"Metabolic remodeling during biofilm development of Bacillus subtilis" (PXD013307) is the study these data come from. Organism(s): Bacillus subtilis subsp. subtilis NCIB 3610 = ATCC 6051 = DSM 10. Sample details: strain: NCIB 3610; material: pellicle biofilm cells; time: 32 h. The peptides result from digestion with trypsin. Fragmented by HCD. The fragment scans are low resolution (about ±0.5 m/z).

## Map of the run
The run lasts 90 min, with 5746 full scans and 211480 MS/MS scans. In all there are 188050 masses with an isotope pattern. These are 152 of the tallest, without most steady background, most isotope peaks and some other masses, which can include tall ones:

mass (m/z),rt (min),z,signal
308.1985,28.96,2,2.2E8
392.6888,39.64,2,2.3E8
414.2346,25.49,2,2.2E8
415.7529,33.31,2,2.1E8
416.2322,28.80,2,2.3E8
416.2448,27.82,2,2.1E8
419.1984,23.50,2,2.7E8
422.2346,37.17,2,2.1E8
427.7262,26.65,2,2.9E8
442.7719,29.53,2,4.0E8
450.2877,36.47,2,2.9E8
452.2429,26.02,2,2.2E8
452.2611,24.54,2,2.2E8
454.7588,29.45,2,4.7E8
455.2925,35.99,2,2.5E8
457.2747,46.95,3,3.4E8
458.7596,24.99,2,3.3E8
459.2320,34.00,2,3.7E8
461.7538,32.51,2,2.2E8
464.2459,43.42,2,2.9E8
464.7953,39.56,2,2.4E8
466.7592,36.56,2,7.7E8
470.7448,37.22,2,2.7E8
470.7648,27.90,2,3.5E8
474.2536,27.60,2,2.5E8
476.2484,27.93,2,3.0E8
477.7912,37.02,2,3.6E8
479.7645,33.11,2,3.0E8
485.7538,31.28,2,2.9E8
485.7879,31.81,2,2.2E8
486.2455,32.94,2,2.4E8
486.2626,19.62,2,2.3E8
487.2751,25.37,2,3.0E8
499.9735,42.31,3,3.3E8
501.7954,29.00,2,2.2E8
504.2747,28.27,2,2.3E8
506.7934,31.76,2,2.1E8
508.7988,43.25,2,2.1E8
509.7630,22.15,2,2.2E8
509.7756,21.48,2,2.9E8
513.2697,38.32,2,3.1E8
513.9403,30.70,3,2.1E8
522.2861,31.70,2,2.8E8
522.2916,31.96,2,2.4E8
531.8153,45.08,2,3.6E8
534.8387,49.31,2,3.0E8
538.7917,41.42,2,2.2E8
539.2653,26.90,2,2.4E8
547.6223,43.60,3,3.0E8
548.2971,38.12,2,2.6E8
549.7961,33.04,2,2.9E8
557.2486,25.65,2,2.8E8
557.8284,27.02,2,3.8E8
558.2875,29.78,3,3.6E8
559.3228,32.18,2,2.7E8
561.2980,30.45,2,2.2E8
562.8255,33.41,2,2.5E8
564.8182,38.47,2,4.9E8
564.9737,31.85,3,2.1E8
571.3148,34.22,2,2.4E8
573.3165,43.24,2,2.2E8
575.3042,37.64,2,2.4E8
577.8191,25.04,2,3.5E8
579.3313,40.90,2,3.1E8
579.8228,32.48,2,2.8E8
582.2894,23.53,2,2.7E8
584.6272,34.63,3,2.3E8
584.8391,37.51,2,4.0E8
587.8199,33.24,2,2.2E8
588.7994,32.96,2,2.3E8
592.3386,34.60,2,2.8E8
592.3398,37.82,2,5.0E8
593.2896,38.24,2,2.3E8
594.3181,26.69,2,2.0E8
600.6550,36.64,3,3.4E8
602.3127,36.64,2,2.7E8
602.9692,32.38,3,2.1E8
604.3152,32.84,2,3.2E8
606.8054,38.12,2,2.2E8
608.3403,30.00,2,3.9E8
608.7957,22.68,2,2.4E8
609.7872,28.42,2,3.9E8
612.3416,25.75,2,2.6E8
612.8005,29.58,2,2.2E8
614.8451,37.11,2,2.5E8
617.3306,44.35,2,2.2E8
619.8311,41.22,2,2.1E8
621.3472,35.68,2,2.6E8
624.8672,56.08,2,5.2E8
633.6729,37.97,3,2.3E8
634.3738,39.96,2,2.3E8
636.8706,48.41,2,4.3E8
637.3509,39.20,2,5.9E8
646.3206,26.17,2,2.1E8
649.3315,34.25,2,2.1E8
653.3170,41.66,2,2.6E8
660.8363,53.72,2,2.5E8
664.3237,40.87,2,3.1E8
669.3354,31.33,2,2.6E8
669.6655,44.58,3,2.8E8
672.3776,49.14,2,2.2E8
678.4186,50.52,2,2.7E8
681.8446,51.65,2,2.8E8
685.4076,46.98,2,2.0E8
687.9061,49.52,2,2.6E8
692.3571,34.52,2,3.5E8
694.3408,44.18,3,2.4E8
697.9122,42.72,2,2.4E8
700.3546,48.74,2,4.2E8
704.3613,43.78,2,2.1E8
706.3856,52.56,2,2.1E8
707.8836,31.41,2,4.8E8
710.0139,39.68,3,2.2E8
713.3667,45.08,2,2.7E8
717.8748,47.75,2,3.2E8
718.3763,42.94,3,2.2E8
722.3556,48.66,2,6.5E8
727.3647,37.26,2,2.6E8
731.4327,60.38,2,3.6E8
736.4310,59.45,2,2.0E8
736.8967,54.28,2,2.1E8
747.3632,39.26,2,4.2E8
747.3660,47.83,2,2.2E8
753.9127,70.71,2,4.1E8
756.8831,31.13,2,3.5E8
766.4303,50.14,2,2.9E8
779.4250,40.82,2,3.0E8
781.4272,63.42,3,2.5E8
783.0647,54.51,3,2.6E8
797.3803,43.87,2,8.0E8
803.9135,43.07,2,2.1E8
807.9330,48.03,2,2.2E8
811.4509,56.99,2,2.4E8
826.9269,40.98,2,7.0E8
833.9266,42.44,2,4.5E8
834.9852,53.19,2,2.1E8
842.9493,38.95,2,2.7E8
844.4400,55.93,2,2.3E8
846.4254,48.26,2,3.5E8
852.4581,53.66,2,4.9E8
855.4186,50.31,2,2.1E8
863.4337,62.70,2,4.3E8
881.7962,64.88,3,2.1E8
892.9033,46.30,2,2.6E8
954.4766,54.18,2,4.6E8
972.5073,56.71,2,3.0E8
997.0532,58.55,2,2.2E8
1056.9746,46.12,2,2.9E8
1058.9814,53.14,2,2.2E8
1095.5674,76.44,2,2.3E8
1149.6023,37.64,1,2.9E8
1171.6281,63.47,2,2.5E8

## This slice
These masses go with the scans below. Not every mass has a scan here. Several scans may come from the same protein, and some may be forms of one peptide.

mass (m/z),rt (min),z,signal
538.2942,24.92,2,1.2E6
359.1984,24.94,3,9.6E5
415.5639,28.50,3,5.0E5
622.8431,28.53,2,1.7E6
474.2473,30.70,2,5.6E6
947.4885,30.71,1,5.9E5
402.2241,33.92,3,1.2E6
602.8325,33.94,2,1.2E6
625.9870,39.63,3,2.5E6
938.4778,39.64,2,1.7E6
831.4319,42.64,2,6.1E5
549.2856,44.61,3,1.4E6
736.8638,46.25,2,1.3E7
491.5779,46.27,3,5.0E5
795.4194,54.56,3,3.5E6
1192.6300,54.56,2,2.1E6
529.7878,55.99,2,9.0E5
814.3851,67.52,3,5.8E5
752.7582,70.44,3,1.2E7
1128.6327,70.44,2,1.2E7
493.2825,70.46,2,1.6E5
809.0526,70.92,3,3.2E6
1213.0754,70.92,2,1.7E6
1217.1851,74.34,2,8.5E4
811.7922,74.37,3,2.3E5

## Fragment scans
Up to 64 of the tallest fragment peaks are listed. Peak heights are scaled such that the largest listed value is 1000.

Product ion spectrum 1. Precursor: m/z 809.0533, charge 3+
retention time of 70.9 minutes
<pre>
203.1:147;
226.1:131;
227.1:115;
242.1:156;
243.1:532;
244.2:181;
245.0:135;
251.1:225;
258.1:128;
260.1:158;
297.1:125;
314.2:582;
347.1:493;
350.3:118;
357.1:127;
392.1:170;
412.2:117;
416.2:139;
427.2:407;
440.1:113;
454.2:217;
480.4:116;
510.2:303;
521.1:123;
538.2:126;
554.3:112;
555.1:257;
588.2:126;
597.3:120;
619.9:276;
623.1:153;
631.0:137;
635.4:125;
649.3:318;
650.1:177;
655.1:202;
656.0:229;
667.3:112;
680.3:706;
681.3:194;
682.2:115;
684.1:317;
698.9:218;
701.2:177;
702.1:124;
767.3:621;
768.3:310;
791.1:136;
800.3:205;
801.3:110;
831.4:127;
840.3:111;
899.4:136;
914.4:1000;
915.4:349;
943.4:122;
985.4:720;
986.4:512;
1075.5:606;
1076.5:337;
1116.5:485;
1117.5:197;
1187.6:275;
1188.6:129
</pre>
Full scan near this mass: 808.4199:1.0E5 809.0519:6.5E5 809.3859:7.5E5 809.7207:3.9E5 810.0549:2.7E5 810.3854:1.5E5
Ranking:
- NQALQEFEDYAMAFSGLYSLK - high
Peak assignments: {"y_8": 914.4, "y_9": 985.4, "y_6": 680.3, "y_7": 767.3, "b_9": 1075.5, "b_3": 314.2, "b_2": 243.1, "y_9 iso1": 986.4, "y_3": 347.1, "y_10": 1116.5, "b_4": 427.2, "y_8 iso1": 915.4, "b_9 iso1": 1076.5, "b_6": 684.1, "y_7 iso1": 768.3, "y_4": 510.2, "b_10(2+)": 619.9, "y_11": 1187.6, "b_5": 555.1, "b_11(2+)": 655.1, "y_10 iso1": 1117.5, "y_6 iso1": 681.3, "y_2": 260.1, "y_2-H2O": 242.1, "y_5": 623.1, "b_2-NH3": 226.1, "y_11 iso1": 1188.6, "b_7": 831.4, "b_5-NH3 or b_9(2+)": 538.2, "b_3-NH3": 297.1, "b_8-NH3": 943.4}

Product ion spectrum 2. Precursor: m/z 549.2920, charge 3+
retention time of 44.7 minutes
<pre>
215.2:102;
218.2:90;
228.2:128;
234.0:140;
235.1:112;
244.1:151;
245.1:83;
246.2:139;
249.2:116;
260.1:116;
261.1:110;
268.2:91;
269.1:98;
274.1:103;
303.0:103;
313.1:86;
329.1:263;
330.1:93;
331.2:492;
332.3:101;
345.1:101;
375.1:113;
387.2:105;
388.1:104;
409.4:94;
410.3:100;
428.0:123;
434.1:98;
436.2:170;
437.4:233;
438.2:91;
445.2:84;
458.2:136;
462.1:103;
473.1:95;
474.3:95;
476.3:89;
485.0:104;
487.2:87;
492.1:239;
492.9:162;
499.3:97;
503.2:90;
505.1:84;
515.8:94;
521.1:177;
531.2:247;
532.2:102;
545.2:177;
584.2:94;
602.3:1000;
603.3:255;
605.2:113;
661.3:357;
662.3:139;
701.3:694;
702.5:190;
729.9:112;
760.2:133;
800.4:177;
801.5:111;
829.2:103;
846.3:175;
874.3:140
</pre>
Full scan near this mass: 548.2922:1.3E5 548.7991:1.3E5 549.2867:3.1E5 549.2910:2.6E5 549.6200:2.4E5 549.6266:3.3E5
Ranking:
- MNEISDGVVVGSALVR - high
Peak assignments: {"y_6": 602.3, "y_7": 701.3, "y_6 iso1": 603.3, "y_7 iso1": 702.5, "y_5": 545.2, "y_8": 800.4, "b_8": 846.3, "y_4": 458.2, "b_3": 375.1, "y_8 iso1": 801.5, "y_3": 387.2, "y_2": 274.1, "b_9(2+)": 473.1, "y_6-H2O": 584.2}

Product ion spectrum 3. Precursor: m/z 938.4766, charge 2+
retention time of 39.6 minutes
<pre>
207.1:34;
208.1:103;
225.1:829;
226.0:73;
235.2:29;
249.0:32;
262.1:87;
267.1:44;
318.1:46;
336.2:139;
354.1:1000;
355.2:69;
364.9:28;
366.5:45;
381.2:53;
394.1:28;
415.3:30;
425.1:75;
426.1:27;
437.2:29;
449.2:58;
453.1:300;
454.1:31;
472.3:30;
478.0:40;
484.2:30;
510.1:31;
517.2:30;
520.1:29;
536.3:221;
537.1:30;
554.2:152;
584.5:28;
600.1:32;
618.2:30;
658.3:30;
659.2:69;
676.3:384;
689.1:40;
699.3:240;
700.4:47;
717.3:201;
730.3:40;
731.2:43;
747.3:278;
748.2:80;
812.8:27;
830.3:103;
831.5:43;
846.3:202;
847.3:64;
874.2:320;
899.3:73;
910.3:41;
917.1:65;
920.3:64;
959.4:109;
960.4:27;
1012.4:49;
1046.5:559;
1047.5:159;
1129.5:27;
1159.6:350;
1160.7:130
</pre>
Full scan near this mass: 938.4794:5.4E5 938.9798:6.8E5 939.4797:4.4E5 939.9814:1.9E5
Ranking:
- SHEVTYISLVAPTSESR - high
Peak assignments: {"b_3": 354.1, "b_2": 225.1, "y_10": 1046.5, "y_6": 676.3, "y_11": 1159.6, "b_4": 453.1, "y_7": 747.3, "b_6-H2O": 699.3, "b_5-H2O": 536.3, "y_8": 846.3, "b_6": 717.3, "y_10 iso1": 1047.5, "b_5": 554.2, "b_3-H2O": 336.2, "y_11 iso1": 1160.7, "y_9": 959.4, "b_2-NH3": 208.1, "b_7": 830.3, "y_2": 262.1, "y_7 iso1": 748.2, "a_4": 425.1, "b_8-H2O": 899.3, "b_3 iso1": 355.2, "y_6-NH3": 659.2, "y_8 iso1": 847.3, "b_9-H2O": 1012.4, "b_6-H2O iso1": 700.4, "y_7-NH3": 730.3, "y_4": 478.0, "b_2-H2O": 207.1, "b_4 iso1": 454.1, "b_5-H2O iso1": 537.1, "y_6-H2O": 658.3, "b_10": 1129.5, "y_9 iso1": 960.4}

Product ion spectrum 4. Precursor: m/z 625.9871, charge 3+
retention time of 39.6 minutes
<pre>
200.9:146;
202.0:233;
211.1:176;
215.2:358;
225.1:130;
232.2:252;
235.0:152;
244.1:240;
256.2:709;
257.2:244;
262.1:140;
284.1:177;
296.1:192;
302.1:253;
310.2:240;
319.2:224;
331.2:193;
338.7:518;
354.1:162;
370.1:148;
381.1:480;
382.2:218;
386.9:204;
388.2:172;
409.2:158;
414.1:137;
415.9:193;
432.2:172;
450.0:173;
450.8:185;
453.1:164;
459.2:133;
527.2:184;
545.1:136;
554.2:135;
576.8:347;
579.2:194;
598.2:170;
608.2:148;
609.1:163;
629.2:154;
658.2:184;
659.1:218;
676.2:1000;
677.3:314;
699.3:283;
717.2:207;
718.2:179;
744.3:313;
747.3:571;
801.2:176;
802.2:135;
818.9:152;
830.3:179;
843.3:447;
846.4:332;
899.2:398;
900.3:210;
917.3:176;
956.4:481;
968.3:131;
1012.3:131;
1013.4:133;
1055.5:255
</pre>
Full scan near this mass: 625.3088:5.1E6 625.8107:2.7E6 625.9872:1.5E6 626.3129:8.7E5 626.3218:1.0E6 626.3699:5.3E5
Same neutral mass as scan 3, in a different charge state and at about the same time. The peaks in common include that scan's b_4, b_5, b_6, b_7, y_2, y_6, y_7 and y_8.
Ranking:
- SHEVTYISLVAPTSESR - high
Peak assignments: {"y_6": 676.2, "y_7": 747.3, "y_6(2+)": 338.7, "y_8": 846.4, "y_6 iso1": 677.3, "b_6-H2O": 699.3, "y_2-H2O": 244.1, "b_6": 717.2, "y_5": 579.2, "b_7(2+)": 415.9, "b_7": 830.3, "b_8": 917.3, "b_4": 453.1, "b_3": 354.1, "y_2": 262.1, "b_5": 554.2, "b_8(2+)": 459.2, "b_2": 225.1}

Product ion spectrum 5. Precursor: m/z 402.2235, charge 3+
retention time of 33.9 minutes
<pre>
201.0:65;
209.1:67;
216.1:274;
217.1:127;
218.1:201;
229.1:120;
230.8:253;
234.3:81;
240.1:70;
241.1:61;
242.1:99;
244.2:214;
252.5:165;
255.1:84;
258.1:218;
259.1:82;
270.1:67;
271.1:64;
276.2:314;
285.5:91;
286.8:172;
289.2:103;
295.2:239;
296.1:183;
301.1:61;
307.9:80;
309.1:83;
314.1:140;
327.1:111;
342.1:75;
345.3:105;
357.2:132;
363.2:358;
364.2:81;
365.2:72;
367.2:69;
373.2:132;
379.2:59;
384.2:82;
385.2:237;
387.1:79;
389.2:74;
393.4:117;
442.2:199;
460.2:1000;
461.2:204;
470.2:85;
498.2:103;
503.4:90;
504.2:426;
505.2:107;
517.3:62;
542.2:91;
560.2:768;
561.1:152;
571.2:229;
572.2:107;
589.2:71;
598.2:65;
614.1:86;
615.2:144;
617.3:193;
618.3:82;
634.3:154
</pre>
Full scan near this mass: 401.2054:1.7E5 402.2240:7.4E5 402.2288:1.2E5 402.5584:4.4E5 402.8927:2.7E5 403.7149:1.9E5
Ranking:
- FKLDLQPSEK - fairly high
Peak assignments: {"y_4": 460.2, "b_4": 504.2, "y_3": 363.2, "y_2 or b_2": 276.2, "b_2-H2O or y_2-H2O": 258.1, "y_4 iso1": 461.2, "y_4-H2O": 442.2, "b_5": 617.3, "b_6(2+)": 373.2, "b_4 iso1": 505.2, "b_5 iso1": 618.3, "y_3 iso1": 364.2, "b_3": 389.2}

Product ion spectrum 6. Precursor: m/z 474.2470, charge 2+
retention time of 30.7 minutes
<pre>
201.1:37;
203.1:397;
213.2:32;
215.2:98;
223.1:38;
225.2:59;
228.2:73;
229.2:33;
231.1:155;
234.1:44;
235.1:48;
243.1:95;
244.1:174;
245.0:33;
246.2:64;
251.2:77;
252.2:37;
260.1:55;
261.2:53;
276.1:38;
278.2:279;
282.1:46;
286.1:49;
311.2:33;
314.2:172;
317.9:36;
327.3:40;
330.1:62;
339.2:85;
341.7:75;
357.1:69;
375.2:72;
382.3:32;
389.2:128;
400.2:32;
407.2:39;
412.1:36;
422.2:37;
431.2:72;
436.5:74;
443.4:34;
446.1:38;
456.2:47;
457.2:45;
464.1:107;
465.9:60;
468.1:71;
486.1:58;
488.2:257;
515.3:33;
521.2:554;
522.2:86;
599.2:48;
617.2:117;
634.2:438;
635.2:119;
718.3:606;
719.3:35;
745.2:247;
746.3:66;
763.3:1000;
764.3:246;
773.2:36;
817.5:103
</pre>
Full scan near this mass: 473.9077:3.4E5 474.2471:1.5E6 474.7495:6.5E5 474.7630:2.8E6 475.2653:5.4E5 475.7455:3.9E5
Ranking:
- AIELGGEMK - high
Peak assignments: {"y_7": 763.3, "y_5": 521.2, "y_6": 634.2, "y_2": 278.2, "y_7-H2O": 745.2, "y_7 iso1": 764.3, "b_3": 314.2, "y_3-H2O": 389.2, "y_6 iso1": 635.2, "y_6-NH3": 617.2, "y_4": 464.1, "y_5 iso1": 522.2, "y_2-H2O": 260.1, "a_3": 286.1, "y_3": 407.2, "y_4-H2O": 446.1}

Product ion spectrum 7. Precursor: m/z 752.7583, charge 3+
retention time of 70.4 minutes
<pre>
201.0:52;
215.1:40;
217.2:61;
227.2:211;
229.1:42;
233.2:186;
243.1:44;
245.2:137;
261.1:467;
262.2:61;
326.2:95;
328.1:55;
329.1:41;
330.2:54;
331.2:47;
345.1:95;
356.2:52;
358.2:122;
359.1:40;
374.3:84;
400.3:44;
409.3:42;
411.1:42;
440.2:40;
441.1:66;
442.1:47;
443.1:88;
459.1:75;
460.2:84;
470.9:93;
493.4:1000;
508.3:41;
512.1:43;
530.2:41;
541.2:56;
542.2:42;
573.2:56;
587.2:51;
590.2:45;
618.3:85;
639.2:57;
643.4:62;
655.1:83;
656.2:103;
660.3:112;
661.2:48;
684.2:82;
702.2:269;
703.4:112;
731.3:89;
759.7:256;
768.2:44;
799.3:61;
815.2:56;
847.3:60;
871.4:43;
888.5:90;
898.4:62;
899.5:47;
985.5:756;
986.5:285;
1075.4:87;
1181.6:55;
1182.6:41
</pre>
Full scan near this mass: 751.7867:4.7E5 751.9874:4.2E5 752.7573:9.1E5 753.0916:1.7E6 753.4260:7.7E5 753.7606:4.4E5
Ranking:
- LFIPFITAGDPVPEVSIELAK - high
Peak assignments: {"y_9(2+)": 493.4, "y_9": 985.5, "b_2": 261.1, "y_9 iso1": 986.5, "a_2": 233.2, "y_6": 660.3, "y_8": 888.5, "b_6": 731.3, "y_4-NH3 or a_4": 443.1, "b_10": 1075.4, "b_5": 618.3, "b_3": 374.3, "y_4": 460.2, "y_6-NH3": 643.4, "y_5": 573.2, "y_11": 1181.6, "b_3-H2O": 356.2, "y_6 iso1": 661.2, "b_2-H2O": 243.1, "y_8-NH3": 871.4, "y_11 iso1": 1182.6}

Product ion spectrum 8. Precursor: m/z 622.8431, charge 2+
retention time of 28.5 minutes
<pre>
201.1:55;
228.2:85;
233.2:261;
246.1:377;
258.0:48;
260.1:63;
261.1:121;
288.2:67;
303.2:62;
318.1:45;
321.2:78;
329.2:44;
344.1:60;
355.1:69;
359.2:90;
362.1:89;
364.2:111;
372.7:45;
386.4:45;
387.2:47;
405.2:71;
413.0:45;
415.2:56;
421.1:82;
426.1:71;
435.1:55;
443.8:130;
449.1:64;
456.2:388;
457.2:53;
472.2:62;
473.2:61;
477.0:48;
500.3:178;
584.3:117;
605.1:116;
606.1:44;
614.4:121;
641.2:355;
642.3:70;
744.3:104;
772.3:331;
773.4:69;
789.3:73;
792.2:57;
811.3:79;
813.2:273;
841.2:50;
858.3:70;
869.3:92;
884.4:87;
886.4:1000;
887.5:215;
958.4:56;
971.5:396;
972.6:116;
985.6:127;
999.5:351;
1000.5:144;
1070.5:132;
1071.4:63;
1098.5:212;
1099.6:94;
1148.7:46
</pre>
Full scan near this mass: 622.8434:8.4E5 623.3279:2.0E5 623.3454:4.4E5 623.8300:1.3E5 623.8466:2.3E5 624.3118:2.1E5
Ranking:
- RALDQGMNIVK - high
Peak assignments: {"b_8": 886.4, "a_9": 971.5, "b_4": 456.2, "y_2": 246.1, "b_6": 641.2, "b_9": 999.5, "b_7": 772.3, "b_8 iso1": 887.5, "b_10": 1098.5, "b_9(2+) or y_9-H2O(2+)": 500.3, "y_10-H2O": 1070.5, "b_8(2+) or y_8-H2O(2+)": 443.8, "b_5": 584.3, "b_10 iso1": 1099.6, "b_8-NH3": 869.3, "y_3": 359.2, "y_7": 789.3, "b_6 iso1": 642.3, "b_7 iso1": 773.4, "b_4 iso1": 457.2}

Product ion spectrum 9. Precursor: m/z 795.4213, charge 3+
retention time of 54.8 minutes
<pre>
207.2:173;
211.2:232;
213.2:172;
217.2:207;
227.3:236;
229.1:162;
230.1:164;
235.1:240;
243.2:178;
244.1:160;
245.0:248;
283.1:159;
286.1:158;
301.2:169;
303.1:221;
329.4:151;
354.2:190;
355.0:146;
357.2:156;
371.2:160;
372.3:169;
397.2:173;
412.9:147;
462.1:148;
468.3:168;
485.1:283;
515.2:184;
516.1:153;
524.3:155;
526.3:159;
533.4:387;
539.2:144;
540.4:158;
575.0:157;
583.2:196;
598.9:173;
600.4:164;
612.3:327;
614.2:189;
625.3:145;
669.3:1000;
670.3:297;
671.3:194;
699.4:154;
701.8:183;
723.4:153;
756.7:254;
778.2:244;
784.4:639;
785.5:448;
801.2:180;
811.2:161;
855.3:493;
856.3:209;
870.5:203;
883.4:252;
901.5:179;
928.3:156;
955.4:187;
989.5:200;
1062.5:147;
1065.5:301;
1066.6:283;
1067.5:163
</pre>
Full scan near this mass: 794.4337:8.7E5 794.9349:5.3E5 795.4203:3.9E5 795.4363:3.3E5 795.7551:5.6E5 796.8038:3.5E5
Ranking:
- AGATALELGVAYSDPLADGPVIQR - high
Peak assignments: {"y_6": 669.3, "y_7 or b_9": 784.4, "y_8": 855.3, "y_10(2+)": 533.4, "y_5": 612.3, "y_10": 1065.5, "y_6 iso1": 670.3, "b_6": 485.1, "b_10": 883.4, "y_2": 303.1, "y_8 iso1": 856.3, "b_7": 614.2, "y_4": 515.2, "y_2-NH3": 286.1, "a_8": 699.4}

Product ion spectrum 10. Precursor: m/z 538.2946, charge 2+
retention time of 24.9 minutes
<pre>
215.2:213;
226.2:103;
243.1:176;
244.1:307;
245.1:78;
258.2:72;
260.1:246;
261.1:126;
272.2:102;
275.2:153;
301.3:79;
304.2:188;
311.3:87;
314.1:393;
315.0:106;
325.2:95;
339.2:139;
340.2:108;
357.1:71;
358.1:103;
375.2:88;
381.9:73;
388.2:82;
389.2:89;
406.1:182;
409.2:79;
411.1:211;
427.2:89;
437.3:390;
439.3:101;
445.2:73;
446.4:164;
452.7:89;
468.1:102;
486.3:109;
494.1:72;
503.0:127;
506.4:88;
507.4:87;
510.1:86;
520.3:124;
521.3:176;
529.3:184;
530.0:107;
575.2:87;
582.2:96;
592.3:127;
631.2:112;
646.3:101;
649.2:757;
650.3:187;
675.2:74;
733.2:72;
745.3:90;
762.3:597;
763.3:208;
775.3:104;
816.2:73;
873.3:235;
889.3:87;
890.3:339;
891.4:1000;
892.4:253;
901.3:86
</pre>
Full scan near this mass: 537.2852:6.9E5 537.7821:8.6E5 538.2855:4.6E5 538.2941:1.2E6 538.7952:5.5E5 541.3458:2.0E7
Relative to scan 6, this peptide measures about 128.10 Da heavier. The peaks in common include scan 6's b_3. Shifted by that mass: that scan's y_2 to 406.1 (y_3 here), y_4 to 592.3 (y_5 here), y_5 to 649.2 (y_6 here), y_6 to 762.3 (y_7 here), y_7 to 891.4 (y_8 here).
Ranking:
- AIELGGEMKK - high
Peak assignments: {"y_8": 891.4, "y_6": 649.2, "y_7": 762.3, "b_3": 314.1, "y_8-H2O(2+)": 437.3, "y_8 iso1": 892.4, "y_7 iso1": 763.3, "y_6 iso1": 650.3, "precursor-H2O(2+)": 529.3, "y_3": 406.1, "y_8(2+)": 446.4, "y_2": 275.2, "y_5": 592.3, "y_6-H2O": 631.2, "y_6(2+)": 325.2, "y_7-NH3": 745.3, "b_4": 427.2, "y_5-NH3": 575.2, "y_3-H2O": 388.2, "b_4-H2O": 409.2, "y_7(2+)": 381.9, "y_2-NH3": 258.2}

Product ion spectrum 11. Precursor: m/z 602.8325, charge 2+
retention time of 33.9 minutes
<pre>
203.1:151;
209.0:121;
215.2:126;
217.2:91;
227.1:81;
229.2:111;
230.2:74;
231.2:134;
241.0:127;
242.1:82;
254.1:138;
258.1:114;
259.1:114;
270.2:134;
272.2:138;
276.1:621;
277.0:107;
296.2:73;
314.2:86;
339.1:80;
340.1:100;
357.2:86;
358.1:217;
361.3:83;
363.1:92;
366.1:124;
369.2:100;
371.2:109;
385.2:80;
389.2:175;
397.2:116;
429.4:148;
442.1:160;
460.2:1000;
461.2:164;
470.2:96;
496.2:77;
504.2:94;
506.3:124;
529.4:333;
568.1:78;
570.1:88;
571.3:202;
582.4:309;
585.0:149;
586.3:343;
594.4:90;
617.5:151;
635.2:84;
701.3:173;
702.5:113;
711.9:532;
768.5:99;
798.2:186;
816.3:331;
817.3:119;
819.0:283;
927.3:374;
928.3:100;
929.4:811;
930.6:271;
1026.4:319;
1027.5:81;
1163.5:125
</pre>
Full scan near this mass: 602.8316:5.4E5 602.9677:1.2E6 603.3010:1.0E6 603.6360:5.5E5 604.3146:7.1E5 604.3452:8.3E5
The same neutral mass as scan 5, at another charge and at about the same time. Recurring here: scan 5's b_3, b_4, y_3 and y_4.
Ranking:
- FKLDLQPSEK - high
Peak assignments: {"y_4": 460.2, "y_8": 929.4, "y_2 or b_2": 276.1, "y_9(2+)": 529.4, "y_7": 816.3, "y_8 iso1": 930.6, "y_5-NH3": 571.3, "b_3": 389.2, "y_6": 701.3, "y_4 iso1": 461.2, "y_4-H2O": 442.1, "y_7 iso1": 817.3, "b_2-H2O or y_2-H2O": 258.1, "b_3-H2O": 371.2, "b_4": 504.2, "y_3": 363.1, "a_3": 361.3}

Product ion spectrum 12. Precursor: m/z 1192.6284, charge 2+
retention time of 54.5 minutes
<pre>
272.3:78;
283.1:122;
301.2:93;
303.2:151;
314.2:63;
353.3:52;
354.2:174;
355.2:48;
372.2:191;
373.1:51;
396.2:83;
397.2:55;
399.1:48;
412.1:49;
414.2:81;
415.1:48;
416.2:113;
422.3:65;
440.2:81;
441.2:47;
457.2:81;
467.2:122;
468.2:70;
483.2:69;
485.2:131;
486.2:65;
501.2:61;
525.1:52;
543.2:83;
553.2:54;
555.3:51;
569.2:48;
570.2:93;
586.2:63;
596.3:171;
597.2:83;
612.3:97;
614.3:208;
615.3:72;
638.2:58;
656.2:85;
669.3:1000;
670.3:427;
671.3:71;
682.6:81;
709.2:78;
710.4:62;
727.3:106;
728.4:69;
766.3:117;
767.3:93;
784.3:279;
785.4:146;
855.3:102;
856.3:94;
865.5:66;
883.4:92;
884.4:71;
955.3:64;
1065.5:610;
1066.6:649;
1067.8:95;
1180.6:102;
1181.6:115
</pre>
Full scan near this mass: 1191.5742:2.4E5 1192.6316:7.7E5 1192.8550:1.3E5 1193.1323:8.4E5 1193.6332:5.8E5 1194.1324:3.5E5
The same neutral mass as scan 9, in a different charge state and at about the same time. Shared peaks include that scan's b_6, b_7, b_10, y_2, y_5, y_6, y_8 and y_10.
Ranking:
- AGATALELGVAYSDPLADGPVIQR - high
Peak assignments: {"y_6": 669.3, "y_10": 1065.5, "y_6 iso1": 670.3, "y_7 or b_9": 784.3, "b_7": 614.3, "b_5": 372.2, "b_5-H2O": 354.2, "b_7-H2O": 596.3, "y_2": 303.2, "b_6": 485.2, "b_4-H2O": 283.1, "b_6-H2O": 467.2, "b_9-H2O or y_7-H2O": 766.3, "y_3": 416.2, "b_8": 727.3, "y_8": 855.3, "y_11": 1180.6, "y_5": 612.3, "b_4": 301.2, "b_10": 883.4, "b_7-H2O iso1": 597.2, "a_6": 457.2, "b_7 iso1": 615.3, "b_10-H2O": 865.5, "a_7": 586.2, "b_5 iso1": 373.1, "b_5-H2O iso1": 355.2, "y_3-NH3": 399.1}

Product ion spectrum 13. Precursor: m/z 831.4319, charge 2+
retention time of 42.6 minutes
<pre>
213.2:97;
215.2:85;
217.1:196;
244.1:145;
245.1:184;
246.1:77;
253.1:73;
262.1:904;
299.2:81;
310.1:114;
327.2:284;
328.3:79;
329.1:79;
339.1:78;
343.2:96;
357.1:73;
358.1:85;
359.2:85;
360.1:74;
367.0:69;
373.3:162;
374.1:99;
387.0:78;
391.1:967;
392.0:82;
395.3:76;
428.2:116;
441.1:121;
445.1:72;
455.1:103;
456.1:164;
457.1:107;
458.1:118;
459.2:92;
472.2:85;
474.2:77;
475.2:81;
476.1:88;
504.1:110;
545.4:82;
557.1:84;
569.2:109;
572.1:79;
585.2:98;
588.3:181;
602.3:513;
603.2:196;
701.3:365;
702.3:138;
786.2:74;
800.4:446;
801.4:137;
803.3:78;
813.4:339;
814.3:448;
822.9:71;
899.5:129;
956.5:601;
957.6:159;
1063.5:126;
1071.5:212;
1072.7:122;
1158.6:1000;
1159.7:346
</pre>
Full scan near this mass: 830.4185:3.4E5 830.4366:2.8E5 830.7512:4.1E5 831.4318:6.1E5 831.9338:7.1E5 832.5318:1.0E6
Relative to scan 2, this peptide measures about 16.00 Da heavier. Recurring here: scan 2's y_4, y_5, y_6, y_7 and y_8. Shifted by that mass: that scan's b_3 to 391.1.
Ranking:
- M(ox)NEISDGVVVGSALVR - high
Peak assignments: {"y_12": 1158.6, "b_3": 391.1, "b_2": 262.1, "y_10": 956.5, "y_6": 602.3, "y_8": 800.4, "y_7": 701.3, "y_12 iso1": 1159.7, "y_11": 1071.5, "y_6 iso1": 603.2, "b_2-NH3": 245.1, "y_10 iso1": 957.6, "b_2-H2O": 244.1, "y_7 iso1": 702.3, "y_8 iso1": 801.4, "y_9": 899.5, "y_11 iso1": 1072.7, "y_4-NH3 or y_9-H2O(2+)": 441.1, "y_4": 458.1, "b_4": 504.1, "y_6-NH3": 585.2, "a_4": 476.1, "b_3 iso1": 392.0, "y_5": 545.4}

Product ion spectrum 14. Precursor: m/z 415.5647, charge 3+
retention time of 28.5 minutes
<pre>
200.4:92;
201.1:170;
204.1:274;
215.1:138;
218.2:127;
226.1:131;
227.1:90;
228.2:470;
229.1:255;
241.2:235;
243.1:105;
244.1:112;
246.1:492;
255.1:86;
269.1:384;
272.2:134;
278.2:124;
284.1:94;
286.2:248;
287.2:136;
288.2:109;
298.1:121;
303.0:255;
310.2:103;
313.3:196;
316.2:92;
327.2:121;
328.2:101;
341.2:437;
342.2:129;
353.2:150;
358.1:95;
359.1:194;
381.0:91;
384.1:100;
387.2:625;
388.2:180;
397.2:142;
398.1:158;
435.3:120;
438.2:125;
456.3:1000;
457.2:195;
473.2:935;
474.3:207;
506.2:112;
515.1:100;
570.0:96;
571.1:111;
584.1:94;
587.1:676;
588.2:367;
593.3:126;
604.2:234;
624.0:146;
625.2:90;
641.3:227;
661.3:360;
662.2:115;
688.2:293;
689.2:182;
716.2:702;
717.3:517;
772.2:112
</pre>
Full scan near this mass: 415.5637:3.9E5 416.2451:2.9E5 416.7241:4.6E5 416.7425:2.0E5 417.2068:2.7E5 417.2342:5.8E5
Same neutral mass as scan 8, at another charge and at about the same time. The peaks in common include that scan's b_4, b_6, y_2 and y_3.
Ranking:
- RALDQGMNIVK - high
Peak assignments: {"b_4": 456.3, "y_4": 473.2, "b_7(2+)": 387.2, "y_2": 246.1, "b_2 or y_2-H2O": 228.2, "b_3": 341.2, "y_6": 661.3, "y_5": 604.2, "b_6": 641.3, "y_4 iso1": 474.3, "b_4 iso1": 457.2, "y_3": 359.1, "b_4-H2O": 438.2, "y_6 iso1": 662.2}

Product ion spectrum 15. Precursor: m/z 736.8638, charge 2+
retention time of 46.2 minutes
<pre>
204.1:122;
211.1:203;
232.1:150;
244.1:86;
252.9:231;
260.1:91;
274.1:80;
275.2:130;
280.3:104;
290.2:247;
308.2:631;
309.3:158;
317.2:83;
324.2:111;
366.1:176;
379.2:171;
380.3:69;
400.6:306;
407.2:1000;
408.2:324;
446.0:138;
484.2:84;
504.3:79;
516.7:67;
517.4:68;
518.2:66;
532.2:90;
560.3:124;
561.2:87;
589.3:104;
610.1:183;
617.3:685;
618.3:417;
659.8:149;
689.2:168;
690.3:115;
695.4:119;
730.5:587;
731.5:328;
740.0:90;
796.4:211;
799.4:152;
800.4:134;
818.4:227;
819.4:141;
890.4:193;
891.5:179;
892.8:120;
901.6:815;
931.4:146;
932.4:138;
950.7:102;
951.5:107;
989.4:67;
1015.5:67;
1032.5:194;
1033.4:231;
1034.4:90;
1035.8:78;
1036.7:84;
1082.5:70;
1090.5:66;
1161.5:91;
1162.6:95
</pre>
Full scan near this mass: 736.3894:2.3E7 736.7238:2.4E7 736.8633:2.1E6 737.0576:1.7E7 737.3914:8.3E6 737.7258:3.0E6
Ranking:
- NEFNSSVYPFIR - fairly high
Peak assignments: {"y_5": 695.4, "y_8-NH3": 951.5, "y_4": 532.2, "b_2": 244.1, "y_9": 1082.5}

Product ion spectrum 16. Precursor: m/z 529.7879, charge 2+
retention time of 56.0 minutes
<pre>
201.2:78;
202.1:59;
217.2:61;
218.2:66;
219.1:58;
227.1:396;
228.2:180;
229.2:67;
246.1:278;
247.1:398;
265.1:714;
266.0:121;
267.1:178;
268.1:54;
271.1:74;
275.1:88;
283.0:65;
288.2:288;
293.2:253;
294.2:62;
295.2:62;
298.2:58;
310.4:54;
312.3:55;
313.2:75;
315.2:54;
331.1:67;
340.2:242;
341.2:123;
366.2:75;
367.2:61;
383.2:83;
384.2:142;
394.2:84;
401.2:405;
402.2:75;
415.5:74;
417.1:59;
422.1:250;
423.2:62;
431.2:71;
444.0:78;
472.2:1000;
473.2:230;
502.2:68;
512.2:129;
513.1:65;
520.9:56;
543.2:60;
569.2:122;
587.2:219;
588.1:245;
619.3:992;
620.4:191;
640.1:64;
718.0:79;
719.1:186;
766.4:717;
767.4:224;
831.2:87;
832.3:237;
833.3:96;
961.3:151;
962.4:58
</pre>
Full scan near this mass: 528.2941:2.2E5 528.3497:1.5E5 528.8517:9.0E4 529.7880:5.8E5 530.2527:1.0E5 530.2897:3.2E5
Ranking:
- EYFFALLR - high
Peak assignments: {"y_4": 472.2, "y_5": 619.3, "y_6": 766.4, "a_2": 265.1, "y_3": 401.2, "y_2": 288.2, "b_2": 293.2, "b_3-H2O": 422.1, "y_4 iso1": 473.2, "y_6 iso1": 767.4, "b_4": 587.2, "y_5 iso1": 620.4, "y_3-NH3": 384.2, "b_4-H2O": 569.2, "b_2-H2O": 275.1, "y_3-H2O": 383.2, "y_3 iso1": 402.2, "y_2-NH3": 271.1, "b_3-H2O iso1": 423.2, "precursor-H2O(2+)": 520.9}

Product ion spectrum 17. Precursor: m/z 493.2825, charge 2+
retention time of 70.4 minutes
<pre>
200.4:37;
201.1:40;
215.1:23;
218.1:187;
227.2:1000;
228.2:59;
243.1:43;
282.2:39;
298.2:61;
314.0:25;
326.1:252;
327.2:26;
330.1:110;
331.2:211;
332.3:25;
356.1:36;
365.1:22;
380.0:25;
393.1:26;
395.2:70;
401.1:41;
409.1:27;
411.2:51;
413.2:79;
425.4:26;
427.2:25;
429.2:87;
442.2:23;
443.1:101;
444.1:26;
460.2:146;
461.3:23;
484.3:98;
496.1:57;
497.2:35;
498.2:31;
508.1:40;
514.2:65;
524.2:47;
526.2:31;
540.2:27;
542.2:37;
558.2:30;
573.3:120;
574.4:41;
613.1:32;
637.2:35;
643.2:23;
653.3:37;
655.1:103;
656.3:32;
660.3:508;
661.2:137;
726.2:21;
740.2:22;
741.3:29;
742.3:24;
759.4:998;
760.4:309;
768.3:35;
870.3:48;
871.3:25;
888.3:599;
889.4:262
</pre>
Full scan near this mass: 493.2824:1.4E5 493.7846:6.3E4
Relative to scan 7, the neutral mass is about 1270.70 Da lighter. The two peak together, so the shorter may have broken off the longer in the ion source. Shared peaks include that scan's y_4, y_5, y_6 and y_8.
Ranking:
- PEVSIELAK - high
Peak assignments: {"b_2": 227.2, "y_7": 759.4, "y_8": 888.3, "y_6": 660.3, "y_7 iso1": 760.4, "y_8 iso1": 889.4, "b_3": 326.1, "y_3": 331.2, "y_2": 218.1, "y_4": 460.2, "y_6 iso1": 661.2, "y_5": 573.3, "b_6": 655.1, "y_4-NH3": 443.1, "precursor-H2O(2+)": 484.3, "b_4": 413.2, "b_4-H2O": 395.2, "a_3": 298.2, "y_5 iso1": 574.4, "y_2-NH3": 201.1, "b_6-H2O": 637.2, "b_7": 768.3, "b_6 iso1": 656.3, "b_5": 526.2, "y_7-H2O": 741.3, "y_4-NH3 iso1": 444.1, "y_4 iso1": 461.3, "y_4-H2O": 442.2}

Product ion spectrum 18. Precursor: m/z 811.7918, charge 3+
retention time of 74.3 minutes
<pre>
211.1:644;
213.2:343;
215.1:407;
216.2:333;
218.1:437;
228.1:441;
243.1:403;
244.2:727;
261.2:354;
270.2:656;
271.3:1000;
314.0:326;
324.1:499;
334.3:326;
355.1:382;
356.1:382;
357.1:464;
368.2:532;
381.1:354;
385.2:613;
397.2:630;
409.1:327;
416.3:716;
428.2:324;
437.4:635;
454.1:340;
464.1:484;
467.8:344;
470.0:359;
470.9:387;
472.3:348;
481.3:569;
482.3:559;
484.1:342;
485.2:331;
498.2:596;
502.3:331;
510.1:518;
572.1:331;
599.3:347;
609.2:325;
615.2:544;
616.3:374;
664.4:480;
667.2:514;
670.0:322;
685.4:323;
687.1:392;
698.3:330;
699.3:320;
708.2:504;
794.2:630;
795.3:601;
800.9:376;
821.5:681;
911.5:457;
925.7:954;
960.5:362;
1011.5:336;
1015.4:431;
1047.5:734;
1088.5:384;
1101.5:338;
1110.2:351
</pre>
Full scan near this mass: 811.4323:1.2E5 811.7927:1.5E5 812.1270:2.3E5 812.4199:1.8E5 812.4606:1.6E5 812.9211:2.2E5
Ranking:
- NGVNIPIILFTYYNPVLQLNK - high
Peak assignments: {"y_8": 925.7, "b_8": 821.5, "b_4": 385.2, "b_5": 498.2, "y_5": 615.2, "a_3 or y_2-H2O": 243.1, "y_9": 1088.5, "y_2": 261.2, "y_4": 502.3}

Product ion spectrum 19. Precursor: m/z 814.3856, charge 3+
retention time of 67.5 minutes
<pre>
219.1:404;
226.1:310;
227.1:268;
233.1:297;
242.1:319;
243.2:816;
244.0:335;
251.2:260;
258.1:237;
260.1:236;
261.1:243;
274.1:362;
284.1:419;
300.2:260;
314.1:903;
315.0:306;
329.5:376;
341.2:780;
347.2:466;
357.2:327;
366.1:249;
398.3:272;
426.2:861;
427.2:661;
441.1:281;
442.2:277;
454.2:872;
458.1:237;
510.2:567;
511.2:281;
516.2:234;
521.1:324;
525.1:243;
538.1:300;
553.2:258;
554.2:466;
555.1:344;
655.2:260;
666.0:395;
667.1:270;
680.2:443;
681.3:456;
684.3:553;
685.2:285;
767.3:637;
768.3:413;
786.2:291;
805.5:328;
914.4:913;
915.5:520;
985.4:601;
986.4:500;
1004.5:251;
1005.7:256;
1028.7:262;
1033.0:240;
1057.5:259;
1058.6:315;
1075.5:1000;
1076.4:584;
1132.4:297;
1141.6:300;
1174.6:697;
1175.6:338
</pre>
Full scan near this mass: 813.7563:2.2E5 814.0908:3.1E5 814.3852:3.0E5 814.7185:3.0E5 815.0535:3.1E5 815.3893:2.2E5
Compared with scan 1, the neutral mass is about 16.00 Da heavier. The peaks in common include that scan's b_11(2+), y_2, y_3, y_4, y_6, y_7, y_8 and y_9. Shifted by that mass: scan 1's y_10 to 1132.4.
Ranking:
- NQALQEFEDYAM(ox)AFSGLYSLK - high
Peak assignments: {"b_9": 1075.5, "y_8": 914.4, "b_3": 314.1, "b_2": 243.2, "y_7": 767.3, "y_9": 985.4, "b_9 iso1": 1076.4, "y_4": 510.2, "b_6 or y_12(2+)": 684.3, "y_8 iso1": 915.5, "y_3": 347.2, "y_6": 680.2, "y_7 iso1": 768.3, "y_2-H2O": 242.1, "b_5-NH3 or b_9(2+)": 538.1, "y_10": 1132.4, "b_11(2+)": 655.2, "b_9-H2O": 1057.5, "y_2": 260.1}

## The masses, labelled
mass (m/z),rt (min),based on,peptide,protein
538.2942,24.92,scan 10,AIELGGEMKK,trpA
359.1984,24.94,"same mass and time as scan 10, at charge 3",AIELGGEMKK,trpA
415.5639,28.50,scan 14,RALDQGMNIVK,trpA
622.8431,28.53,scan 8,RALDQGMNIVK,trpA
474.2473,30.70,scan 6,AIELGGEMK,trpA
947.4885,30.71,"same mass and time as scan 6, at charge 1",AIELGGEMK,trpA
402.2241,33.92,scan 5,FKLDLQPSEK,trpA
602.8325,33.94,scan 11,FKLDLQPSEK,trpA
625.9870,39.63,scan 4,SHEVTYISLVAPTSESR,trpA
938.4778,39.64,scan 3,SHEVTYISLVAPTSESR,trpA
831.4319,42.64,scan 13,M(ox)NEISDGVVVGSALVR,trpA
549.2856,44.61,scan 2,MNEISDGVVVGSALVR,trpA
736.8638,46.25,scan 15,NEFNSSVYPFIR,trpA
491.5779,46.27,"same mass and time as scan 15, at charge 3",NEFNSSVYPFIR,trpA
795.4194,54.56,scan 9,AGATALELGVAYSDPLADGPVIQR,trpA
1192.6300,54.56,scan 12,AGATALELGVAYSDPLADGPVIQR,trpA
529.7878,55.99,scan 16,EYFFALLR,trpA
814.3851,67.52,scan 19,NQALQEFEDYAM(ox)AFSGLYSLK,trpA
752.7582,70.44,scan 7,LFIPFITAGDPVPEVSIELAK,trpA
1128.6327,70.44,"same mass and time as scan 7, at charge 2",LFIPFITAGDPVPEVSIELAK,trpA
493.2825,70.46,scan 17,PEVSIELAK,trpA
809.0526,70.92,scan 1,NQALQEFEDYAMAFSGLYSLK,trpA
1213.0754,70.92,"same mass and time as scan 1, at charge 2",NQALQEFEDYAMAFSGLYSLK,trpA
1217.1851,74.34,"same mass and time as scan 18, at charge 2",NGVNIPIILFTYYNPVLQLNK,trpA
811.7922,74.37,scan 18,NGVNIPIILFTYYNPVLQLNK,trpA

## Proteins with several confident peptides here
- Scans 1, 2, 3, 4, 5, 6, 7, 8, 9, 10, 11, 12, 13, 14, 15, 16, 17, 18 and 19: 13 peptides of Tryptophan synthase alpha chain (trpA, P07601). These scans cover residues 2-32, 37-60, 64-113, 139-155, 180-191, 216-231 and 247-267 of its 267 residues.